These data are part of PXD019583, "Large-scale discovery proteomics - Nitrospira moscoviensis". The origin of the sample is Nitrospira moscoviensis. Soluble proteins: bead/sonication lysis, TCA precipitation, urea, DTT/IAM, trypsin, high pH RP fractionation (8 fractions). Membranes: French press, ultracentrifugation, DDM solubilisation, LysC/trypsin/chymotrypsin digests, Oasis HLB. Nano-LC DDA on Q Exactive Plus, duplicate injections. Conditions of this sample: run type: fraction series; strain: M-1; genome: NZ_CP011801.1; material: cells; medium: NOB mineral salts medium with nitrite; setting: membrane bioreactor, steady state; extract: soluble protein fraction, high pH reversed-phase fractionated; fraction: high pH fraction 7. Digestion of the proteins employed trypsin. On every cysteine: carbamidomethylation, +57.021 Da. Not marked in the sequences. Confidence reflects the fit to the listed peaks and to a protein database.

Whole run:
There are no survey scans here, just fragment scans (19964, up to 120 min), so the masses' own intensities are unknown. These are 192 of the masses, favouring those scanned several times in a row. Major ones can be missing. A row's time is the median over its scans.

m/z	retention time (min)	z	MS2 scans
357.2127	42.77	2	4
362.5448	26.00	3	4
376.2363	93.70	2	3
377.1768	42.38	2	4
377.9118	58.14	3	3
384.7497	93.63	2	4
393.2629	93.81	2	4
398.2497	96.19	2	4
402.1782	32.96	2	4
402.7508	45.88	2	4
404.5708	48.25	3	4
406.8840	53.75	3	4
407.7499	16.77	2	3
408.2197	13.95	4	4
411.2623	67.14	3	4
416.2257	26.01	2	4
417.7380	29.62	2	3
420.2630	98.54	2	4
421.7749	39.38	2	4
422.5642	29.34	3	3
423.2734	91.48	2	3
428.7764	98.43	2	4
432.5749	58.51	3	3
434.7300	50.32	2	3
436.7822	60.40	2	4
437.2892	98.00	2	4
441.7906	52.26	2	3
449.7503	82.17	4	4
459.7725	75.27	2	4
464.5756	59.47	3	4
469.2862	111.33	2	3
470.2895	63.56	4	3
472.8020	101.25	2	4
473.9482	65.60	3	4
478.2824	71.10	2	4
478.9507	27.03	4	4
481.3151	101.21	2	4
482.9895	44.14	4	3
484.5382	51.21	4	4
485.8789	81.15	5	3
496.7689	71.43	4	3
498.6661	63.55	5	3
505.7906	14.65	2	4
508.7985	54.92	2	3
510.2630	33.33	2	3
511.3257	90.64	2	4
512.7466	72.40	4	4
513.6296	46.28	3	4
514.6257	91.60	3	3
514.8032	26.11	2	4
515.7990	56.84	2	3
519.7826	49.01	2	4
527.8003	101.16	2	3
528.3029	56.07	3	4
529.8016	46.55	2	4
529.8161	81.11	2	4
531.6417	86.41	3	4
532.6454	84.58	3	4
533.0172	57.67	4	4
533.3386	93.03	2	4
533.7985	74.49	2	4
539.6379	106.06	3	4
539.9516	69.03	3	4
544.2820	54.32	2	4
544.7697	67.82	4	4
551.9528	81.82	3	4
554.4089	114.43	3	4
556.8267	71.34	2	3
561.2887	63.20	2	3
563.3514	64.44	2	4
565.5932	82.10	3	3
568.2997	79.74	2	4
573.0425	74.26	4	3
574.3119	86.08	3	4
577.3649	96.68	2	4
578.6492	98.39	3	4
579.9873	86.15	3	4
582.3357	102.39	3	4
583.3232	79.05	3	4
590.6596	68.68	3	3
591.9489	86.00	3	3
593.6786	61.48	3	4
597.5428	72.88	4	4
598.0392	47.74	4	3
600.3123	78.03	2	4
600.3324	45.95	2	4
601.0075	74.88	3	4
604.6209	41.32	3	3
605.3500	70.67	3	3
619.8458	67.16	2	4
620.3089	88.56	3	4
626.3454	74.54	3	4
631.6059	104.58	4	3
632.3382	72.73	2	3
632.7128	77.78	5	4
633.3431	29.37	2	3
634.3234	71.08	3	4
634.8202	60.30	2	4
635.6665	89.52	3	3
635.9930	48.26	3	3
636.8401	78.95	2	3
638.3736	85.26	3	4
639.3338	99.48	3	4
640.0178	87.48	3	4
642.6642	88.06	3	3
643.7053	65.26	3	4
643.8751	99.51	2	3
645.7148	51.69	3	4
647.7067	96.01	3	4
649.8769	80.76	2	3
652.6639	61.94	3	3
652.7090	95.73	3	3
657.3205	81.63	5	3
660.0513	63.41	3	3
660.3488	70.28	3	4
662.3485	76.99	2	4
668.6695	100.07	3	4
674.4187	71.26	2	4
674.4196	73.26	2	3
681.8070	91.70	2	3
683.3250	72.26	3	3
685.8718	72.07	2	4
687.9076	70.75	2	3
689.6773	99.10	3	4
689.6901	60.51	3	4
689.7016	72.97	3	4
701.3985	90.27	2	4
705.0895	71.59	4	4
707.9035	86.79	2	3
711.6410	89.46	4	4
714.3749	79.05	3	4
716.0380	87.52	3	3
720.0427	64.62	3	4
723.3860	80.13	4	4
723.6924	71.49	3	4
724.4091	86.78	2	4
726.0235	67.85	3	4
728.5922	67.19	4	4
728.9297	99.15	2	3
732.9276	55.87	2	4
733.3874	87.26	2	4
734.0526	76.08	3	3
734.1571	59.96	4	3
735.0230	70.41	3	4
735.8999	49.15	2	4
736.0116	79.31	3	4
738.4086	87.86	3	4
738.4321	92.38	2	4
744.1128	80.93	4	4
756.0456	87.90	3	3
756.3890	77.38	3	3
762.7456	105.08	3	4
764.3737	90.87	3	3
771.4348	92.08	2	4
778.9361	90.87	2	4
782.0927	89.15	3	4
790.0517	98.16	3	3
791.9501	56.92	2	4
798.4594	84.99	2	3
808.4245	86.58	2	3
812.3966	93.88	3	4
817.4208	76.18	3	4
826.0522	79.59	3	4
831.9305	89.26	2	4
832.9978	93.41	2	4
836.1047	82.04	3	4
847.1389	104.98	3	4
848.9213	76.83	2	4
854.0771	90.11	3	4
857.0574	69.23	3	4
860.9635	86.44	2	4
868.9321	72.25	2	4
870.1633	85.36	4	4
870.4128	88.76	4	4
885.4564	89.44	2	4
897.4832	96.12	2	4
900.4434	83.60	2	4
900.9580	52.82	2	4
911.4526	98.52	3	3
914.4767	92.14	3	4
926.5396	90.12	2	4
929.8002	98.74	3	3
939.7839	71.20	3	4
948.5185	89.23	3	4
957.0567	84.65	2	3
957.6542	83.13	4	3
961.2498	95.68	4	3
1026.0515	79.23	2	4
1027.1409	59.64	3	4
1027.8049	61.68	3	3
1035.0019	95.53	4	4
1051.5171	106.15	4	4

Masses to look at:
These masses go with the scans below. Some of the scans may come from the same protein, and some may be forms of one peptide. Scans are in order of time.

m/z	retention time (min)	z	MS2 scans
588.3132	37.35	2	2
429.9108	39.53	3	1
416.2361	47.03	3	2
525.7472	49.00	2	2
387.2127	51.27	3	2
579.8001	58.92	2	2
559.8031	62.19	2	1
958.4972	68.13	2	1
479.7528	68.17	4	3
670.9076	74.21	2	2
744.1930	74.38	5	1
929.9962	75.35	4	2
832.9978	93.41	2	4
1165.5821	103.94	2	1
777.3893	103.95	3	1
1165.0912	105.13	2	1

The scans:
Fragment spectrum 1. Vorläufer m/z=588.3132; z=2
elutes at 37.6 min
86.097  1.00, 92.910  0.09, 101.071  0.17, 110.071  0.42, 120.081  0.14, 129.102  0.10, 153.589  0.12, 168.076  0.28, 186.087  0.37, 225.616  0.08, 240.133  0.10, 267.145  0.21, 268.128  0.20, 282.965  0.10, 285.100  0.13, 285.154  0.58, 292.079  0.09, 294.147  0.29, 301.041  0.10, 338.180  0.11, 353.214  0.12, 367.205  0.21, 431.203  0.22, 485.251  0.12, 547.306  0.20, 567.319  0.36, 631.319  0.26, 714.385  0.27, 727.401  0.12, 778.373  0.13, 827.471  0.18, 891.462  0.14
Explained peaks:
294.147 y2
431.203 y3
631.319 y5
891.462 y7
186.087 b2
285.154 b3
129.102 y1-H2O
367.205 y3-CH4SO
567.319 y5-CH4SO
714.385 y6-CH4SO
827.471 y7-CH4SO
168.076 b2-H2O
267.145 b3-H2O
268.128 b3-NH3
101.071 a1
285.100 internal HM(+15.99)
338.180 internal SLH
485.251 internal FSLH
86.097 imm. L/I
110.071 imm. H
120.081 imm. F
Top hit: QGVLFSLHM(+15.99)K
Confidence: near certain, 99%
From: Isocitrate dehydrogenase [NADP] (idh, A0A0K2G8E9)

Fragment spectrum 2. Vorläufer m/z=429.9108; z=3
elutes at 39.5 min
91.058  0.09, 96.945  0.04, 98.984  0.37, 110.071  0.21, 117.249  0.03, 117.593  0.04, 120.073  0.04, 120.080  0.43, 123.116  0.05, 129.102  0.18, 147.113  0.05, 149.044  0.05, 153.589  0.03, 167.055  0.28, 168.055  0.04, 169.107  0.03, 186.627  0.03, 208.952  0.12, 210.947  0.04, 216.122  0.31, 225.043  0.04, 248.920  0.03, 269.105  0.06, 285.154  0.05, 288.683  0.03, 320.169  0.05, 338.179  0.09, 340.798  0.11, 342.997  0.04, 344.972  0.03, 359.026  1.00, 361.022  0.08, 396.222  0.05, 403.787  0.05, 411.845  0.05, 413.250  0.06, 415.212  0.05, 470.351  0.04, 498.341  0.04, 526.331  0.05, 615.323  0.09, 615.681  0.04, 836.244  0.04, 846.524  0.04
Explained peaks:
147.113 y1
415.212 y3
615.323 y5
413.250 b4
526.331 b5
129.102 y1-H2O
120.080 b2-H2O²⁺
396.222 b4-NH3
498.341 a5
285.154 internal QGV
320.169 internal SLH-H2O
338.179 internal SLH
110.071 imm. H
Top hit: KQGVLFSLHMK
Confidence: near certain, 99%
From: Isocitrate dehydrogenase [NADP] (idh, A0A0K2G8E9)

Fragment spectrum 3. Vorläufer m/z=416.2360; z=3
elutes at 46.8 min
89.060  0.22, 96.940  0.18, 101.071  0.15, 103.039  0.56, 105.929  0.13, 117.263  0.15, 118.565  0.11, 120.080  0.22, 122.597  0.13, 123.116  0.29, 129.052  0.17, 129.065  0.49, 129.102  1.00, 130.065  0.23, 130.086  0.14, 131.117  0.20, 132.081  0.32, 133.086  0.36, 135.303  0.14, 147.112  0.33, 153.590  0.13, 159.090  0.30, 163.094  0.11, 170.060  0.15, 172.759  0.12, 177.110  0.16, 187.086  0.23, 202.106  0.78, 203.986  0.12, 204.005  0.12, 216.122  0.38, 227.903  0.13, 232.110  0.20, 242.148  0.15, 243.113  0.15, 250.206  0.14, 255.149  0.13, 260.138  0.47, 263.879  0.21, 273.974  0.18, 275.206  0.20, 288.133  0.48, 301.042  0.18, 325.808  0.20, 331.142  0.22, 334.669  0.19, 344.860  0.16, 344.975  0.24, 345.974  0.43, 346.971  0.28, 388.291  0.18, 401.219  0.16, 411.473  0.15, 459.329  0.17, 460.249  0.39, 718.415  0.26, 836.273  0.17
Explained peaks:
147.112 y1
275.206 y2
388.291 y3
459.329 y4
288.133 b2
401.219 b3
129.102 y1-H2O
130.086 y1-NH3
260.138 a2
101.071 imm. Q
159.090 imm. W
Top hit: TWLQCVALKK
Confidence: near certain, 99%
From: Uncharacterized protein (NITMOv2_2530, A0A0K2GDC5)

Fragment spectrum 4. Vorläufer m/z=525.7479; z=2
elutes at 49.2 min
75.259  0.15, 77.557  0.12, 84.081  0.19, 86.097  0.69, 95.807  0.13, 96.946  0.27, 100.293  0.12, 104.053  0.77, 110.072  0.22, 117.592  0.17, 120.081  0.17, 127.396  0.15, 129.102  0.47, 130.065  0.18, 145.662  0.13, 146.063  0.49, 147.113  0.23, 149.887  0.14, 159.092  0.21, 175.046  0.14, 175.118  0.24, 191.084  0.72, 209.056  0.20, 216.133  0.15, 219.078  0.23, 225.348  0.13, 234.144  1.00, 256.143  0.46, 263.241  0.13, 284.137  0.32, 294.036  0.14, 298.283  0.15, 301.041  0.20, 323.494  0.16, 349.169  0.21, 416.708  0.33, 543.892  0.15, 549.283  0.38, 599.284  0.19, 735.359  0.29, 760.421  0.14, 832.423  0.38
Explained peaks:
147.113 y1
234.144 y2
349.169 y3
549.283 y5
735.359 y6
832.423 y7
416.708 y7²⁺
219.078 b2
129.102 y1-H2O
216.133 y2-H2O
191.084 a2
256.143 internal PW-CO
284.137 internal PW
84.081 imm. K-NH3
86.097 imm. L/I
104.053 imm. M
159.092 imm. W
Top hit: MSPWSLDSK
Confidence: near certain, 99%
From: Isocitrate dehydrogenase [NADP] (idh, A0A0K2G8E9)

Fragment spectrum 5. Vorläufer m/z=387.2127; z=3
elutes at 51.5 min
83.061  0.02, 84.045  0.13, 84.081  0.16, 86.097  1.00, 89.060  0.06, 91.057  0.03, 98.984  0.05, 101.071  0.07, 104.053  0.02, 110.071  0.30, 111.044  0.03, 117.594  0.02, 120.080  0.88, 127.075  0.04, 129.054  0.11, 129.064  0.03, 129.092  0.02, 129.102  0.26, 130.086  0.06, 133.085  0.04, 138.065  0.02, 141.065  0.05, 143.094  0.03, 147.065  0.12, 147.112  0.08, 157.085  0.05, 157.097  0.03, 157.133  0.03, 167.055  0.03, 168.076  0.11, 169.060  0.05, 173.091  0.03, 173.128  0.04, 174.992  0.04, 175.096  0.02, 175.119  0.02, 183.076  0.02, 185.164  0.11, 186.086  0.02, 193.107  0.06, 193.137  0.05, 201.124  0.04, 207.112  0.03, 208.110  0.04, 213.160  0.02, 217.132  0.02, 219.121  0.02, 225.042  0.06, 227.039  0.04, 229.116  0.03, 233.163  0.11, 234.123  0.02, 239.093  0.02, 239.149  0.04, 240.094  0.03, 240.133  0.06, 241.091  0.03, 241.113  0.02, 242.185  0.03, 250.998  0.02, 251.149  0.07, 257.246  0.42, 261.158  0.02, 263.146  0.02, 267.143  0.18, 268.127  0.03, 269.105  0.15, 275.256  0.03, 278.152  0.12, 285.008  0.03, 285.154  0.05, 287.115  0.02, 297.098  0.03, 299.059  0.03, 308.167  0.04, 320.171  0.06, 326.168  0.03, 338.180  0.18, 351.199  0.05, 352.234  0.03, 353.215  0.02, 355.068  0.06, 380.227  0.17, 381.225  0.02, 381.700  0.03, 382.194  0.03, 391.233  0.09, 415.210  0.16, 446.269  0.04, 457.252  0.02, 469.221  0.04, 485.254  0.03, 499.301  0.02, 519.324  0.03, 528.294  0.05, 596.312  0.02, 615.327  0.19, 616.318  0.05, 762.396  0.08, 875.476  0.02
Relative to scan 1, the neutral mass is about 16.00 Da lighter. Recurring here: scan 1's b2 and b3. Shifted by that mass: scan 1's y2 to 278.152, y3 to 415.210, y5 to 615.327, y7 to 875.476.
Explained peaks:
147.112 y1
278.152 y2
415.210 y3
208.110 y3²⁺
528.294 y4
615.327 y5
308.167 y5²⁺
762.396 y6
381.700 y6²⁺
875.476 y7
186.086 b2
285.154 b3
129.102 y1-H2O
130.086 y1-NH3
168.076 b2-H2O
169.060 b2-NH3
267.143 b3-H2O
268.127 b3-NH3
380.227 b4-H2O
101.071 a1
157.097 internal GV
173.128 internal SL-CO
185.164 internal VL-CO
201.124 internal SL
213.160 internal VL
233.163 internal LF-CO
241.113 internal HM-CO
251.149 internal LH
261.158 internal LF
269.105 internal HM
320.171 internal SLH-H2O
338.180 internal SLH
469.221 internal SLHM
84.045 imm. Q-NH3
84.081 imm. K-NH3
86.097 imm. L/I
104.053 imm. M
110.071 imm. H
120.080 imm. F
Top hit: QGVLFSLHMK
Confidence: near certain, 99%
From: Isocitrate dehydrogenase [NADP] (idh, A0A0K2G8E9)

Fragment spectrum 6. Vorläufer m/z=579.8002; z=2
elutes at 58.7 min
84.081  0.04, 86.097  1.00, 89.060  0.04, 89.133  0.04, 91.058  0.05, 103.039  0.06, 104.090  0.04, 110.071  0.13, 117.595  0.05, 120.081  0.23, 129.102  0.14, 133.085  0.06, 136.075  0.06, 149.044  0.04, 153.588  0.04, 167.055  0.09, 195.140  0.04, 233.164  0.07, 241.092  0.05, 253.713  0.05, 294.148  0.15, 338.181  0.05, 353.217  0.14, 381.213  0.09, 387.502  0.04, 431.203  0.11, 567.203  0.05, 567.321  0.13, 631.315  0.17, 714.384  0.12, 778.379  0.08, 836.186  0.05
Relative to scan 1, the neutral mass is about 17.03 Da lighter. Shared peaks include that scan's y2, y3 and y5.
Explained peaks:
294.148 y2
431.203 y3
631.315 y5
778.379 y6
381.213 b4
129.102 y1-H2O
567.321 y5-CH4SO
714.384 y6-CH4SO
353.217 a4
338.181 internal SLH
84.081 imm. K-NH3
86.097 imm. L/I
110.071 imm. H
120.081 imm. F
Top hit: (-17.03)-QGVLFSLHM(+15.99)K
Confidence: very likely, 90%
From: Isocitrate dehydrogenase [NADP] (idh, A0A0K2G8E9)

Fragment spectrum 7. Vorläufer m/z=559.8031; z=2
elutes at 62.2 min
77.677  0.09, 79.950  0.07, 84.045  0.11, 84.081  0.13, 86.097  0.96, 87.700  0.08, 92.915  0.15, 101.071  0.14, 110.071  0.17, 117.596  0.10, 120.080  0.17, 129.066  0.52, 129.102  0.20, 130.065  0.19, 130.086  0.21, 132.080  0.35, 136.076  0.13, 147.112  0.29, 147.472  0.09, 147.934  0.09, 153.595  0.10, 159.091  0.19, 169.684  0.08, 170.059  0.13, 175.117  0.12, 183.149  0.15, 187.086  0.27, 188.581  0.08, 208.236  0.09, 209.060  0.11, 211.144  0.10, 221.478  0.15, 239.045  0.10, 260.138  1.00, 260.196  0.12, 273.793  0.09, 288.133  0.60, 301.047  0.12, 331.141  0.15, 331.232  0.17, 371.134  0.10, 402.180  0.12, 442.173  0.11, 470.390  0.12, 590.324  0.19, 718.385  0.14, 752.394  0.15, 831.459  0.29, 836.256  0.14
Against scan 3, the neutral mass is about 128.09 Da lighter. Recurring here: that scan's b2 and y1. Shifted by that mass: scan 3's y3 to 260.196 (y2 here), y4 to 331.232 (y3 here).
Explained peaks:
147.112 y1
260.196 y2
331.232 y3
590.324 y5
718.385 y6
288.133 b2
129.102 y1-H2O
130.086 y1-NH3
260.138 a2
331.141 internal CVA
402.180 internal LQC
84.045 imm. Q-NH3
84.081 imm. K-NH3
86.097 imm. L/I
101.071 imm. Q
159.091 imm. W
Top hit: TWLQCVALK
Confidence: near certain, 99%
From: Uncharacterized protein (NITMOv2_2530, A0A0K2GDC5)

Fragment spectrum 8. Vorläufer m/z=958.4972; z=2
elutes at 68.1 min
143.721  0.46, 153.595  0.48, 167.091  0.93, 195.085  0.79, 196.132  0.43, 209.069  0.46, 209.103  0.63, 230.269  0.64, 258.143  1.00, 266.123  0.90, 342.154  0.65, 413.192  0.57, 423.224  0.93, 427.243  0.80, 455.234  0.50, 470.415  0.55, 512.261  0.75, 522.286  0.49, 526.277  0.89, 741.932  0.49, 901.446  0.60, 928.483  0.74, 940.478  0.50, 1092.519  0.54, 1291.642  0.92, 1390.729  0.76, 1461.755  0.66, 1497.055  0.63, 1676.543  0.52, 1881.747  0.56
Explained peaks:
423.224 y3
522.286 y4
928.483 y7
1291.642 y10
1390.729 y11
1461.755 y12
455.234 b4
526.277 b5
258.143 y2-H2O
427.243 a4
266.123 internal GHA
342.154 internal FGH
413.192 internal FGHA
Top hit: IFGHAVTVYYKDVFEK
Confidence: very likely, 90%
From: Isocitrate dehydrogenase [NADP] (idh, A0A0K2G8E9)

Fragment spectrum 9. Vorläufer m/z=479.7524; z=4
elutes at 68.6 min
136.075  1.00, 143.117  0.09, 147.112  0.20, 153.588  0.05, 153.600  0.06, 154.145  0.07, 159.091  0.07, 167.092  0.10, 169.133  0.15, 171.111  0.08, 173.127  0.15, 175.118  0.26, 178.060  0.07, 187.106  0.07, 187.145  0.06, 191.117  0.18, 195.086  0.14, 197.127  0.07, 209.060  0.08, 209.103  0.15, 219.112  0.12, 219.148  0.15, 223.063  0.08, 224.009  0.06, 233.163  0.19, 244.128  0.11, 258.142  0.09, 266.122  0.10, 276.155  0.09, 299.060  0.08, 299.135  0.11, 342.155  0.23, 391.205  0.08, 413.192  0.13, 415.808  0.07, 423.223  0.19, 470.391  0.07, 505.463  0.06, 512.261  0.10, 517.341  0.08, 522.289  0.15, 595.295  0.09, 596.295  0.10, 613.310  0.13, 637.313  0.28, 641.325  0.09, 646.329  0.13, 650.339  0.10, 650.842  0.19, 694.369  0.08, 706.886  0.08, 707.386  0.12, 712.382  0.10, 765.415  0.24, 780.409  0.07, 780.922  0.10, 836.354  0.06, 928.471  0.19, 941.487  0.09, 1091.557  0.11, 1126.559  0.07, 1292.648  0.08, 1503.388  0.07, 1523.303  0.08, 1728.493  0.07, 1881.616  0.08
The same neutral mass as scan 8, at another charge and at about the same time. The peaks in common include that scan's y3, y4 and y7.
Explained peaks:
147.112 y1
276.155 y2
423.223 y3
522.289 y4
637.313 y5
765.415 y6
928.471 y7
1091.557 y8
646.329 y10²⁺
258.142 y2-H2O
233.163 a2
266.122 internal GHA
342.155 internal FGH
413.192 internal FGHA
136.075 imm. Y
Top hit: IFGHAVTVYYKDVFEK
Confidence: near certain, 99%
From: Isocitrate dehydrogenase [NADP] (idh, A0A0K2G8E9)

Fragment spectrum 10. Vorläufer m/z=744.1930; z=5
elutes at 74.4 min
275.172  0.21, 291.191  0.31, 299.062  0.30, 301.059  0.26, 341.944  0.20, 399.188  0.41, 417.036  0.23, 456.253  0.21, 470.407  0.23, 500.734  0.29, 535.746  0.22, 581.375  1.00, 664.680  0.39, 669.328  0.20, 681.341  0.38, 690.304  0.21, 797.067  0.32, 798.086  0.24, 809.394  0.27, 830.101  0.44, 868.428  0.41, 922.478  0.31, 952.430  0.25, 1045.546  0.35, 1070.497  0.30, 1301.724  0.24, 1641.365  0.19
Explained peaks:
581.375 y5
291.191 y5²⁺
456.253 b8²⁺
1045.546 b19²⁺
797.067 b22³⁺
830.101 b23³⁺
922.478 y17-H2O²⁺
399.188 internal VPSD
Top hit: KRPPMAMVNSDKGITNLHVPSDVIIDASM(+15.99)PPVIR selected as M+2
Confidence: toss-up, 50%
From: Isocitrate dehydrogenase [NADP] (idh, A0A0K2G8E9), if the peptide is right

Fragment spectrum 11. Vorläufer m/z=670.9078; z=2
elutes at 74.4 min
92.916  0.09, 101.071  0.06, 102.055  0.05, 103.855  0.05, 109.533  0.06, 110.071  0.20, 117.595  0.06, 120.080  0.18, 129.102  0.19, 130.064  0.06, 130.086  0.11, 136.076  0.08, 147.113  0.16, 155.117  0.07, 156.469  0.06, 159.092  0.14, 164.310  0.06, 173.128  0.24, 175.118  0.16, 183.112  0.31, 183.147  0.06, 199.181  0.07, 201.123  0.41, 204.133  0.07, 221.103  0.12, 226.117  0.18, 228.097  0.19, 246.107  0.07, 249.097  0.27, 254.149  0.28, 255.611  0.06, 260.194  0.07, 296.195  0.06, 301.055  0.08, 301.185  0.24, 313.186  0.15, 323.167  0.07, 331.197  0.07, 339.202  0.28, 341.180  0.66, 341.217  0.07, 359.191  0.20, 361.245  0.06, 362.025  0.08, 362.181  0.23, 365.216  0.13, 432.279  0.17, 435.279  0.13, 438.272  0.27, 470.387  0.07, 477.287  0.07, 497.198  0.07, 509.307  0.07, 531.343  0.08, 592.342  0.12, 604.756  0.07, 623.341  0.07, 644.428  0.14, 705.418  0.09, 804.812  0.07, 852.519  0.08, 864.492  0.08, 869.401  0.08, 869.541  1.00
Explained peaks:
147.113 y1
260.194 y2
361.245 y3
432.279 y4
531.343 y5
644.428 y6
869.541 y8
435.279 y8²⁺
201.123 b2
359.191 b4
129.102 y1-H2O
130.086 y1-NH3
852.519 y8-NH3
183.112 b2-H2O
254.149 b3-H2O
341.180 b4-H2O
173.128 a2
331.197 a4
226.117 internal PQ
228.097 internal SAS-H2O
246.107 internal SAS
339.202 internal IPQ
341.217 internal QLV
438.272 internal PQLV
509.307 internal PQLVA
101.071 imm. Q
Top hit: ISASIPQLVATIK
Confidence: near certain, 99%
From: Isocitrate dehydrogenase [NADP] (idh, A0A0K2G8E9)

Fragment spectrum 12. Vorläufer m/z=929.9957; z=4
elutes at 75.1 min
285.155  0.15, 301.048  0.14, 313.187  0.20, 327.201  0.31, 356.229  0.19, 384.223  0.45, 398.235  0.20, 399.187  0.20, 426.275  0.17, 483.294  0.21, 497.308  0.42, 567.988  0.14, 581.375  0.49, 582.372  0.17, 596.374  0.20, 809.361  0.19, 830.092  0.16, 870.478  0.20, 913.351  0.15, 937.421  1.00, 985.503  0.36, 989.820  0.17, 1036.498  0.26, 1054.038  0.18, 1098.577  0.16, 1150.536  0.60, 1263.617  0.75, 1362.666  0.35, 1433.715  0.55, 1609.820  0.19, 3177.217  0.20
Explained peaks:
581.375 y5
870.478 y8
985.503 y9
1098.577 y10
1609.820 y30-H2O²⁺
Top hit: KRPPMAM(+15.99)VNSDKGITNLHVPSDVIIDASMPPVIR selected as M+2
Confidence: long shot, 25%
Alternatives: KRPPM(+15.99)AMVNSDKGITNLHVPSDVIIDASMPPVIR selected as M+2 (long shot, 20%); KRPPM(+15.99)AMVNSDKGITN(+0.98)LHVPSDVIIDASMPPVIR selected as M+1 (long shot, 10%); KRPPM(+15.99)AMVN(+0.98)SDKGITNLHVPSDVIIDASMPPVIR selected as M+1 (long shot, 5%)
From: Isocitrate dehydrogenase [NADP] (idh, A0A0K2G8E9), if the peptide is right

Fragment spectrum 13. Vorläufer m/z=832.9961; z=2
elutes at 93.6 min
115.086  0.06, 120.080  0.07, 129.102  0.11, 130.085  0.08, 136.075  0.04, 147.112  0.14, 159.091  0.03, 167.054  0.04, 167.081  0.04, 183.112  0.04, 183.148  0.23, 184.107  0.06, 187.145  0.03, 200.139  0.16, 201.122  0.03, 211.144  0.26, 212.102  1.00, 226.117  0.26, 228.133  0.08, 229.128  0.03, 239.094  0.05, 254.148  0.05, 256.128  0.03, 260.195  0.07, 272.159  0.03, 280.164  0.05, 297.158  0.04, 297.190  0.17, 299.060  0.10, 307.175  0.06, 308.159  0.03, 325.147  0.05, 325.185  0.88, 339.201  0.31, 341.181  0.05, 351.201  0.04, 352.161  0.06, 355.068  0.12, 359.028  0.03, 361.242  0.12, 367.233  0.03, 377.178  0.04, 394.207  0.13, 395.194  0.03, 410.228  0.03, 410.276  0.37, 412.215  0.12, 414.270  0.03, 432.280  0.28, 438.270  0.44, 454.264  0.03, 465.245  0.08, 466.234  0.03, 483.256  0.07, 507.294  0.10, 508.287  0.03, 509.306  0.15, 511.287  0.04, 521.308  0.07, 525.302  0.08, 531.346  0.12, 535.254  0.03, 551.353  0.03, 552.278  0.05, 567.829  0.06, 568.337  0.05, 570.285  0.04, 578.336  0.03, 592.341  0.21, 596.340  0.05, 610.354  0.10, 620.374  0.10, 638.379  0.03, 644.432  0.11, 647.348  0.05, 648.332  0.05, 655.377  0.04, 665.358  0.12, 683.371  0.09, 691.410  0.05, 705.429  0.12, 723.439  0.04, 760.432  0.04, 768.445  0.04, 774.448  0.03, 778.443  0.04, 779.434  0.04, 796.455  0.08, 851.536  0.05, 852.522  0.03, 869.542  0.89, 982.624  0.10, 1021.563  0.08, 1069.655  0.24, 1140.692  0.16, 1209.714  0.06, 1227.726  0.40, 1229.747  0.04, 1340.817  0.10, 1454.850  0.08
Relative to scan 11, this peptide measures about 324.18 Da heavier. Shared peaks include that scan's y1, y2, y3, y4, y5, y6 and y8. Moved by the same mass: scan 11's b2 to 525.302 (b5 here), b4 to 683.371 (b7 here).
Explained peaks:
147.112 y1
260.195 y2
361.242 y3
432.280 y4
531.346 y5
644.432 y6
869.542 y8
982.624 y9
1069.655 y10
1140.692 y11
1227.726 y12
1340.817 y13
1454.850 y14
211.144 b2
325.185 b3
438.270 b4
525.302 b5
596.340 b6
683.371 b7
796.455 b8
1021.563 b10
129.102 y1-H2O
130.085 y1-NH3
414.270 y4-H2O
851.536 y8-H2O
852.522 y8-NH3
1209.714 y12-H2O
307.175 b3-H2O
308.159 b3-NH3
507.294 b5-H2O
665.358 b7-H2O
778.443 b8-H2O
779.434 b8-NH3
183.148 a2
297.190 a3
410.276 a4
655.377 a7
183.112 internal IS-H2O
184.107 internal PN-CO
200.139 internal NI-CO
201.122 internal IS
212.102 internal PN
226.117 internal PQ
228.133 internal NI
254.148 internal ISA-H2O
272.159 internal ISA
339.201 internal IPQ
412.215 internal PNIS
483.256 internal PNISA
509.306 internal PQLVA
570.285 internal PNISAS
610.354 internal PQLVAT
Top hit: LPNISASIPQLVATIK
Confidence: near certain, 99%
From: Isocitrate dehydrogenase [NADP] (idh, A0A0K2G8E9)

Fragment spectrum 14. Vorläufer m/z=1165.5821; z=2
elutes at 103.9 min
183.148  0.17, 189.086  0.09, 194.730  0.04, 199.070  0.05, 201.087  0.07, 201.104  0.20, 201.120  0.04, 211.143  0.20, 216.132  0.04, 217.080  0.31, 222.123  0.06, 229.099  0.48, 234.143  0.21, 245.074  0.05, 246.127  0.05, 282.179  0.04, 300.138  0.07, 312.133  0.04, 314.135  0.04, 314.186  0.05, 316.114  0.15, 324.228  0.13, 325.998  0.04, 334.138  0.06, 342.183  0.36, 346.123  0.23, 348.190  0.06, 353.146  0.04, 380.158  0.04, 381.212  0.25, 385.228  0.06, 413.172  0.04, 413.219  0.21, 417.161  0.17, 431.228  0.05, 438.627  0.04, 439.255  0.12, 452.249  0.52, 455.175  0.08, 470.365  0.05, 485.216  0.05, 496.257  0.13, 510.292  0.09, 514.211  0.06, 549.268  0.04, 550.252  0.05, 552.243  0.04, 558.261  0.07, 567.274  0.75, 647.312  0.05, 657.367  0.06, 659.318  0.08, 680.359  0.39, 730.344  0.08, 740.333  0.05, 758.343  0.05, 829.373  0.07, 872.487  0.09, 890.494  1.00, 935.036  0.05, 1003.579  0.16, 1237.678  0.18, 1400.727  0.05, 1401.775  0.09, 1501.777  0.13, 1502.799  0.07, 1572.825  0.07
Explained peaks:
234.143 y2
381.212 y3
452.249 y4
567.274 y5
680.359 y6
890.494 y8
1003.579 y9
1237.678 y11
1400.727 y12
1501.777 y13
1572.825 y14
217.080 b2
346.123 b3
417.161 b4
514.211 b5
758.343 b7
829.373 b8
216.132 y2-H2O
549.268 y5-H2O
550.252 y5-NH3
872.487 y8-H2O
199.070 b2-H2O
740.333 b7-H2O
189.086 a2
730.344 a7
183.148 internal LP-CO
201.087 internal EA
201.104 internal PM-CO
211.143 internal LP
229.099 internal PM
245.074 internal DE
300.138 internal APM
316.114 internal DEA
324.228 internal LPI
334.138 internal N(+0.98)AF
342.183 internal PML
348.190 internal SFL
413.219 internal APML
439.255 internal PIIN(+0.98)
510.292 internal PIIN(+0.98)A
Top hit: TDEAPMLATYSFLPIIN(+0.98)AFSK
Confidence: near certain, 99%
From: Isocitrate dehydrogenase [NADP] (idh, A0A0K2G8E9)

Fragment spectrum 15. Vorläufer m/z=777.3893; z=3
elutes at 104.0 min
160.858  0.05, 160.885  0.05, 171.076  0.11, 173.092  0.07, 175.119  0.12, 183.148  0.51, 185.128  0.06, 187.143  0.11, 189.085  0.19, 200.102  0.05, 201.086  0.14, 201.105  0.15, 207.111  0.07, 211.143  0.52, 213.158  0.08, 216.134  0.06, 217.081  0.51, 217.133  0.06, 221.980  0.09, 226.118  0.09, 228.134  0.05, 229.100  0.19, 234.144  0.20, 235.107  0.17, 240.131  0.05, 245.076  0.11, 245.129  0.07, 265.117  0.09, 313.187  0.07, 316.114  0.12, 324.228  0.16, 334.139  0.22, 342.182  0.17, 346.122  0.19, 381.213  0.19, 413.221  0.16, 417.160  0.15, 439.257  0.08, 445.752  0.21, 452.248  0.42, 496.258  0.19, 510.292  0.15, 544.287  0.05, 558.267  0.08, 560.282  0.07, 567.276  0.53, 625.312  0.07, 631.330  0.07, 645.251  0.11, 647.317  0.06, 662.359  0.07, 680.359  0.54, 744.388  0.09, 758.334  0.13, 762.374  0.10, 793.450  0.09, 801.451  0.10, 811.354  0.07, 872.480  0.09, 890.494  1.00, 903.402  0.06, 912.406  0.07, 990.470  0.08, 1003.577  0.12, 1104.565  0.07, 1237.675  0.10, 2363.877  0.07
Same neutral mass as scan 14, in a different charge state and at about the same time. The peaks in common include that scan's y2, y3, y4, y5, y6, y8, y9 and y11.
Explained peaks:
234.144 y2
381.213 y3
452.248 y4
567.276 y5
680.359 y6
793.450 y7
890.494 y8
445.752 y8²⁺
1003.577 y9
1237.675 y11
217.081 b2
346.122 b3
417.160 b4
645.251 b6
758.334 b7
216.134 y2-H2O
872.480 y8-H2O
811.354 b8-H2O
912.406 b9-H2O
189.085 a2
173.092 internal AT
183.148 internal LP-CO
185.128 internal LA
201.086 internal EA
201.105 internal PM-CO
207.111 internal SF-CO
211.143 internal LP
229.100 internal PM
235.107 internal SF
245.076 internal DE
245.129 internal ML
265.117 internal TY
316.114 internal DEA
324.228 internal LPI
334.139 internal N(+0.98)AF
342.182 internal PML
413.221 internal APML
510.292 internal PIIN(+0.98)A
Top hit: TDEAPMLATYSFLPIIN(+0.98)AFSK
Confidence: near certain, 99%
From: Isocitrate dehydrogenase [NADP] (idh, A0A0K2G8E9)

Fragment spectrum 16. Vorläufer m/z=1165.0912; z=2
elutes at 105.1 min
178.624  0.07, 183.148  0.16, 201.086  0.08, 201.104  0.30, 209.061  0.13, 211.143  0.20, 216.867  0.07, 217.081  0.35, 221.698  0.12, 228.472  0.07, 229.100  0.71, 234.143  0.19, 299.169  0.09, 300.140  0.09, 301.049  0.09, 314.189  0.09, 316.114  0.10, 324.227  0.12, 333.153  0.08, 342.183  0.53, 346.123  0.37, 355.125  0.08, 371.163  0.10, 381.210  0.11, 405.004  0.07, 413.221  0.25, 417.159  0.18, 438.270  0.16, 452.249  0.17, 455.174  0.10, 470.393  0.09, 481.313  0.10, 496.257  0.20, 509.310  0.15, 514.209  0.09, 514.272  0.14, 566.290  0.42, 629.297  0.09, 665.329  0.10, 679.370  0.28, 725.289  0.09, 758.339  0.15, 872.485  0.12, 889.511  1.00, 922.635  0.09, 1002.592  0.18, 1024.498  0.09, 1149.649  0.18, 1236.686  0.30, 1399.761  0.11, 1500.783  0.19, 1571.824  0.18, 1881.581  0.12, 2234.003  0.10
Against scan 15, this peptide measures about 0.98 Da lighter. Shared peaks include that scan's b2, b3, b4, b7, y2, y3 and y4. Moved by the same mass: scan 15's y5 to 566.290, y6 to 679.370, y8 to 889.511, y9 to 1002.592, y11 to 1236.686.
Explained peaks:
234.143 y2
381.210 y3
452.249 y4
566.290 y5
679.370 y6
889.511 y8
1002.592 y9
1149.649 y10
1236.686 y11
1399.761 y12
1500.783 y13
1571.824 y14
217.081 b2
346.123 b3
417.159 b4
514.209 b5
758.339 b7
872.485 y8-NH3
183.148 internal LP-CO
201.086 internal EA
201.104 internal PM-CO
211.143 internal LP
229.100 internal PM
299.169 internal INA
316.114 internal DEA
324.227 internal LPI
333.153 internal NAF
342.183 internal PML
413.221 internal APML
438.270 internal PIIN
Top hit: TDEAPMLATYSFLPIINAFSK
Confidence: near certain, 99%
From: Isocitrate dehydrogenase [NADP] (idh, A0A0K2G8E9)

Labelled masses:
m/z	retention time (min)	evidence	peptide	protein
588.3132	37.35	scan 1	QGVLFSLHM(+15.99)K	idh
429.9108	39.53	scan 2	KQGVLFSLHMK	idh
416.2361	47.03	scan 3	TWLQCVALKK	Uncharacterized protein (A0A0K2GDC5)
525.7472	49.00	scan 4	MSPWSLDSK	idh
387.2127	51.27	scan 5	QGVLFSLHMK	idh
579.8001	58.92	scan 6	(-17.03)-QGVLFSLHM(+15.99)K	idh
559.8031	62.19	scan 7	TWLQCVALK	Uncharacterized protein (A0A0K2GDC5)
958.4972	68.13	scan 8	IFGHAVTVYYKDVFEK	idh
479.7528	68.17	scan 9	IFGHAVTVYYKDVFEK	idh
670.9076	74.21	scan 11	ISASIPQLVATIK	idh
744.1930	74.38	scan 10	KRPPMAMVNSDKGITNLHVPSDVIIDASM(+15.99)PPVIR selected as M+2 (uncertain)	idh, if the peptide is right
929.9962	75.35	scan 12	KRPPMAM(+15.99)VNSDKGITNLHVPSDVIIDASMPPVIR selected as M+2 (only a guess)	idh, if the peptide is right
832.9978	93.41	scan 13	LPNISASIPQLVATIK	idh
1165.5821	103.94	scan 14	TDEAPMLATYSFLPIIN(+0.98)AFSK	idh
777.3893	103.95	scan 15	TDEAPMLATYSFLPIIN(+0.98)AFSK	idh
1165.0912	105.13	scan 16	TDEAPMLATYSFLPIINAFSK	idh

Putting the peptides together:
- Scans 1, 2, 4, 5, 6, 8, 9, 11, 13, 14, 15 and 16: 7 peptides of Isocitrate dehydrogenase [NADP] (idh, A0A0K2G8E9). These scans cover residues 12-32, 84-99, 163-171, 246-256 and 267-282 of its 743 residues. Scans 10 and 12 may belong here too.
- Scans 3 and 7: 2 peptides of Uncharacterized protein (NITMOv2_2530, A0A0K2GDC5). These scans cover residues 93-102 of its 394 residues.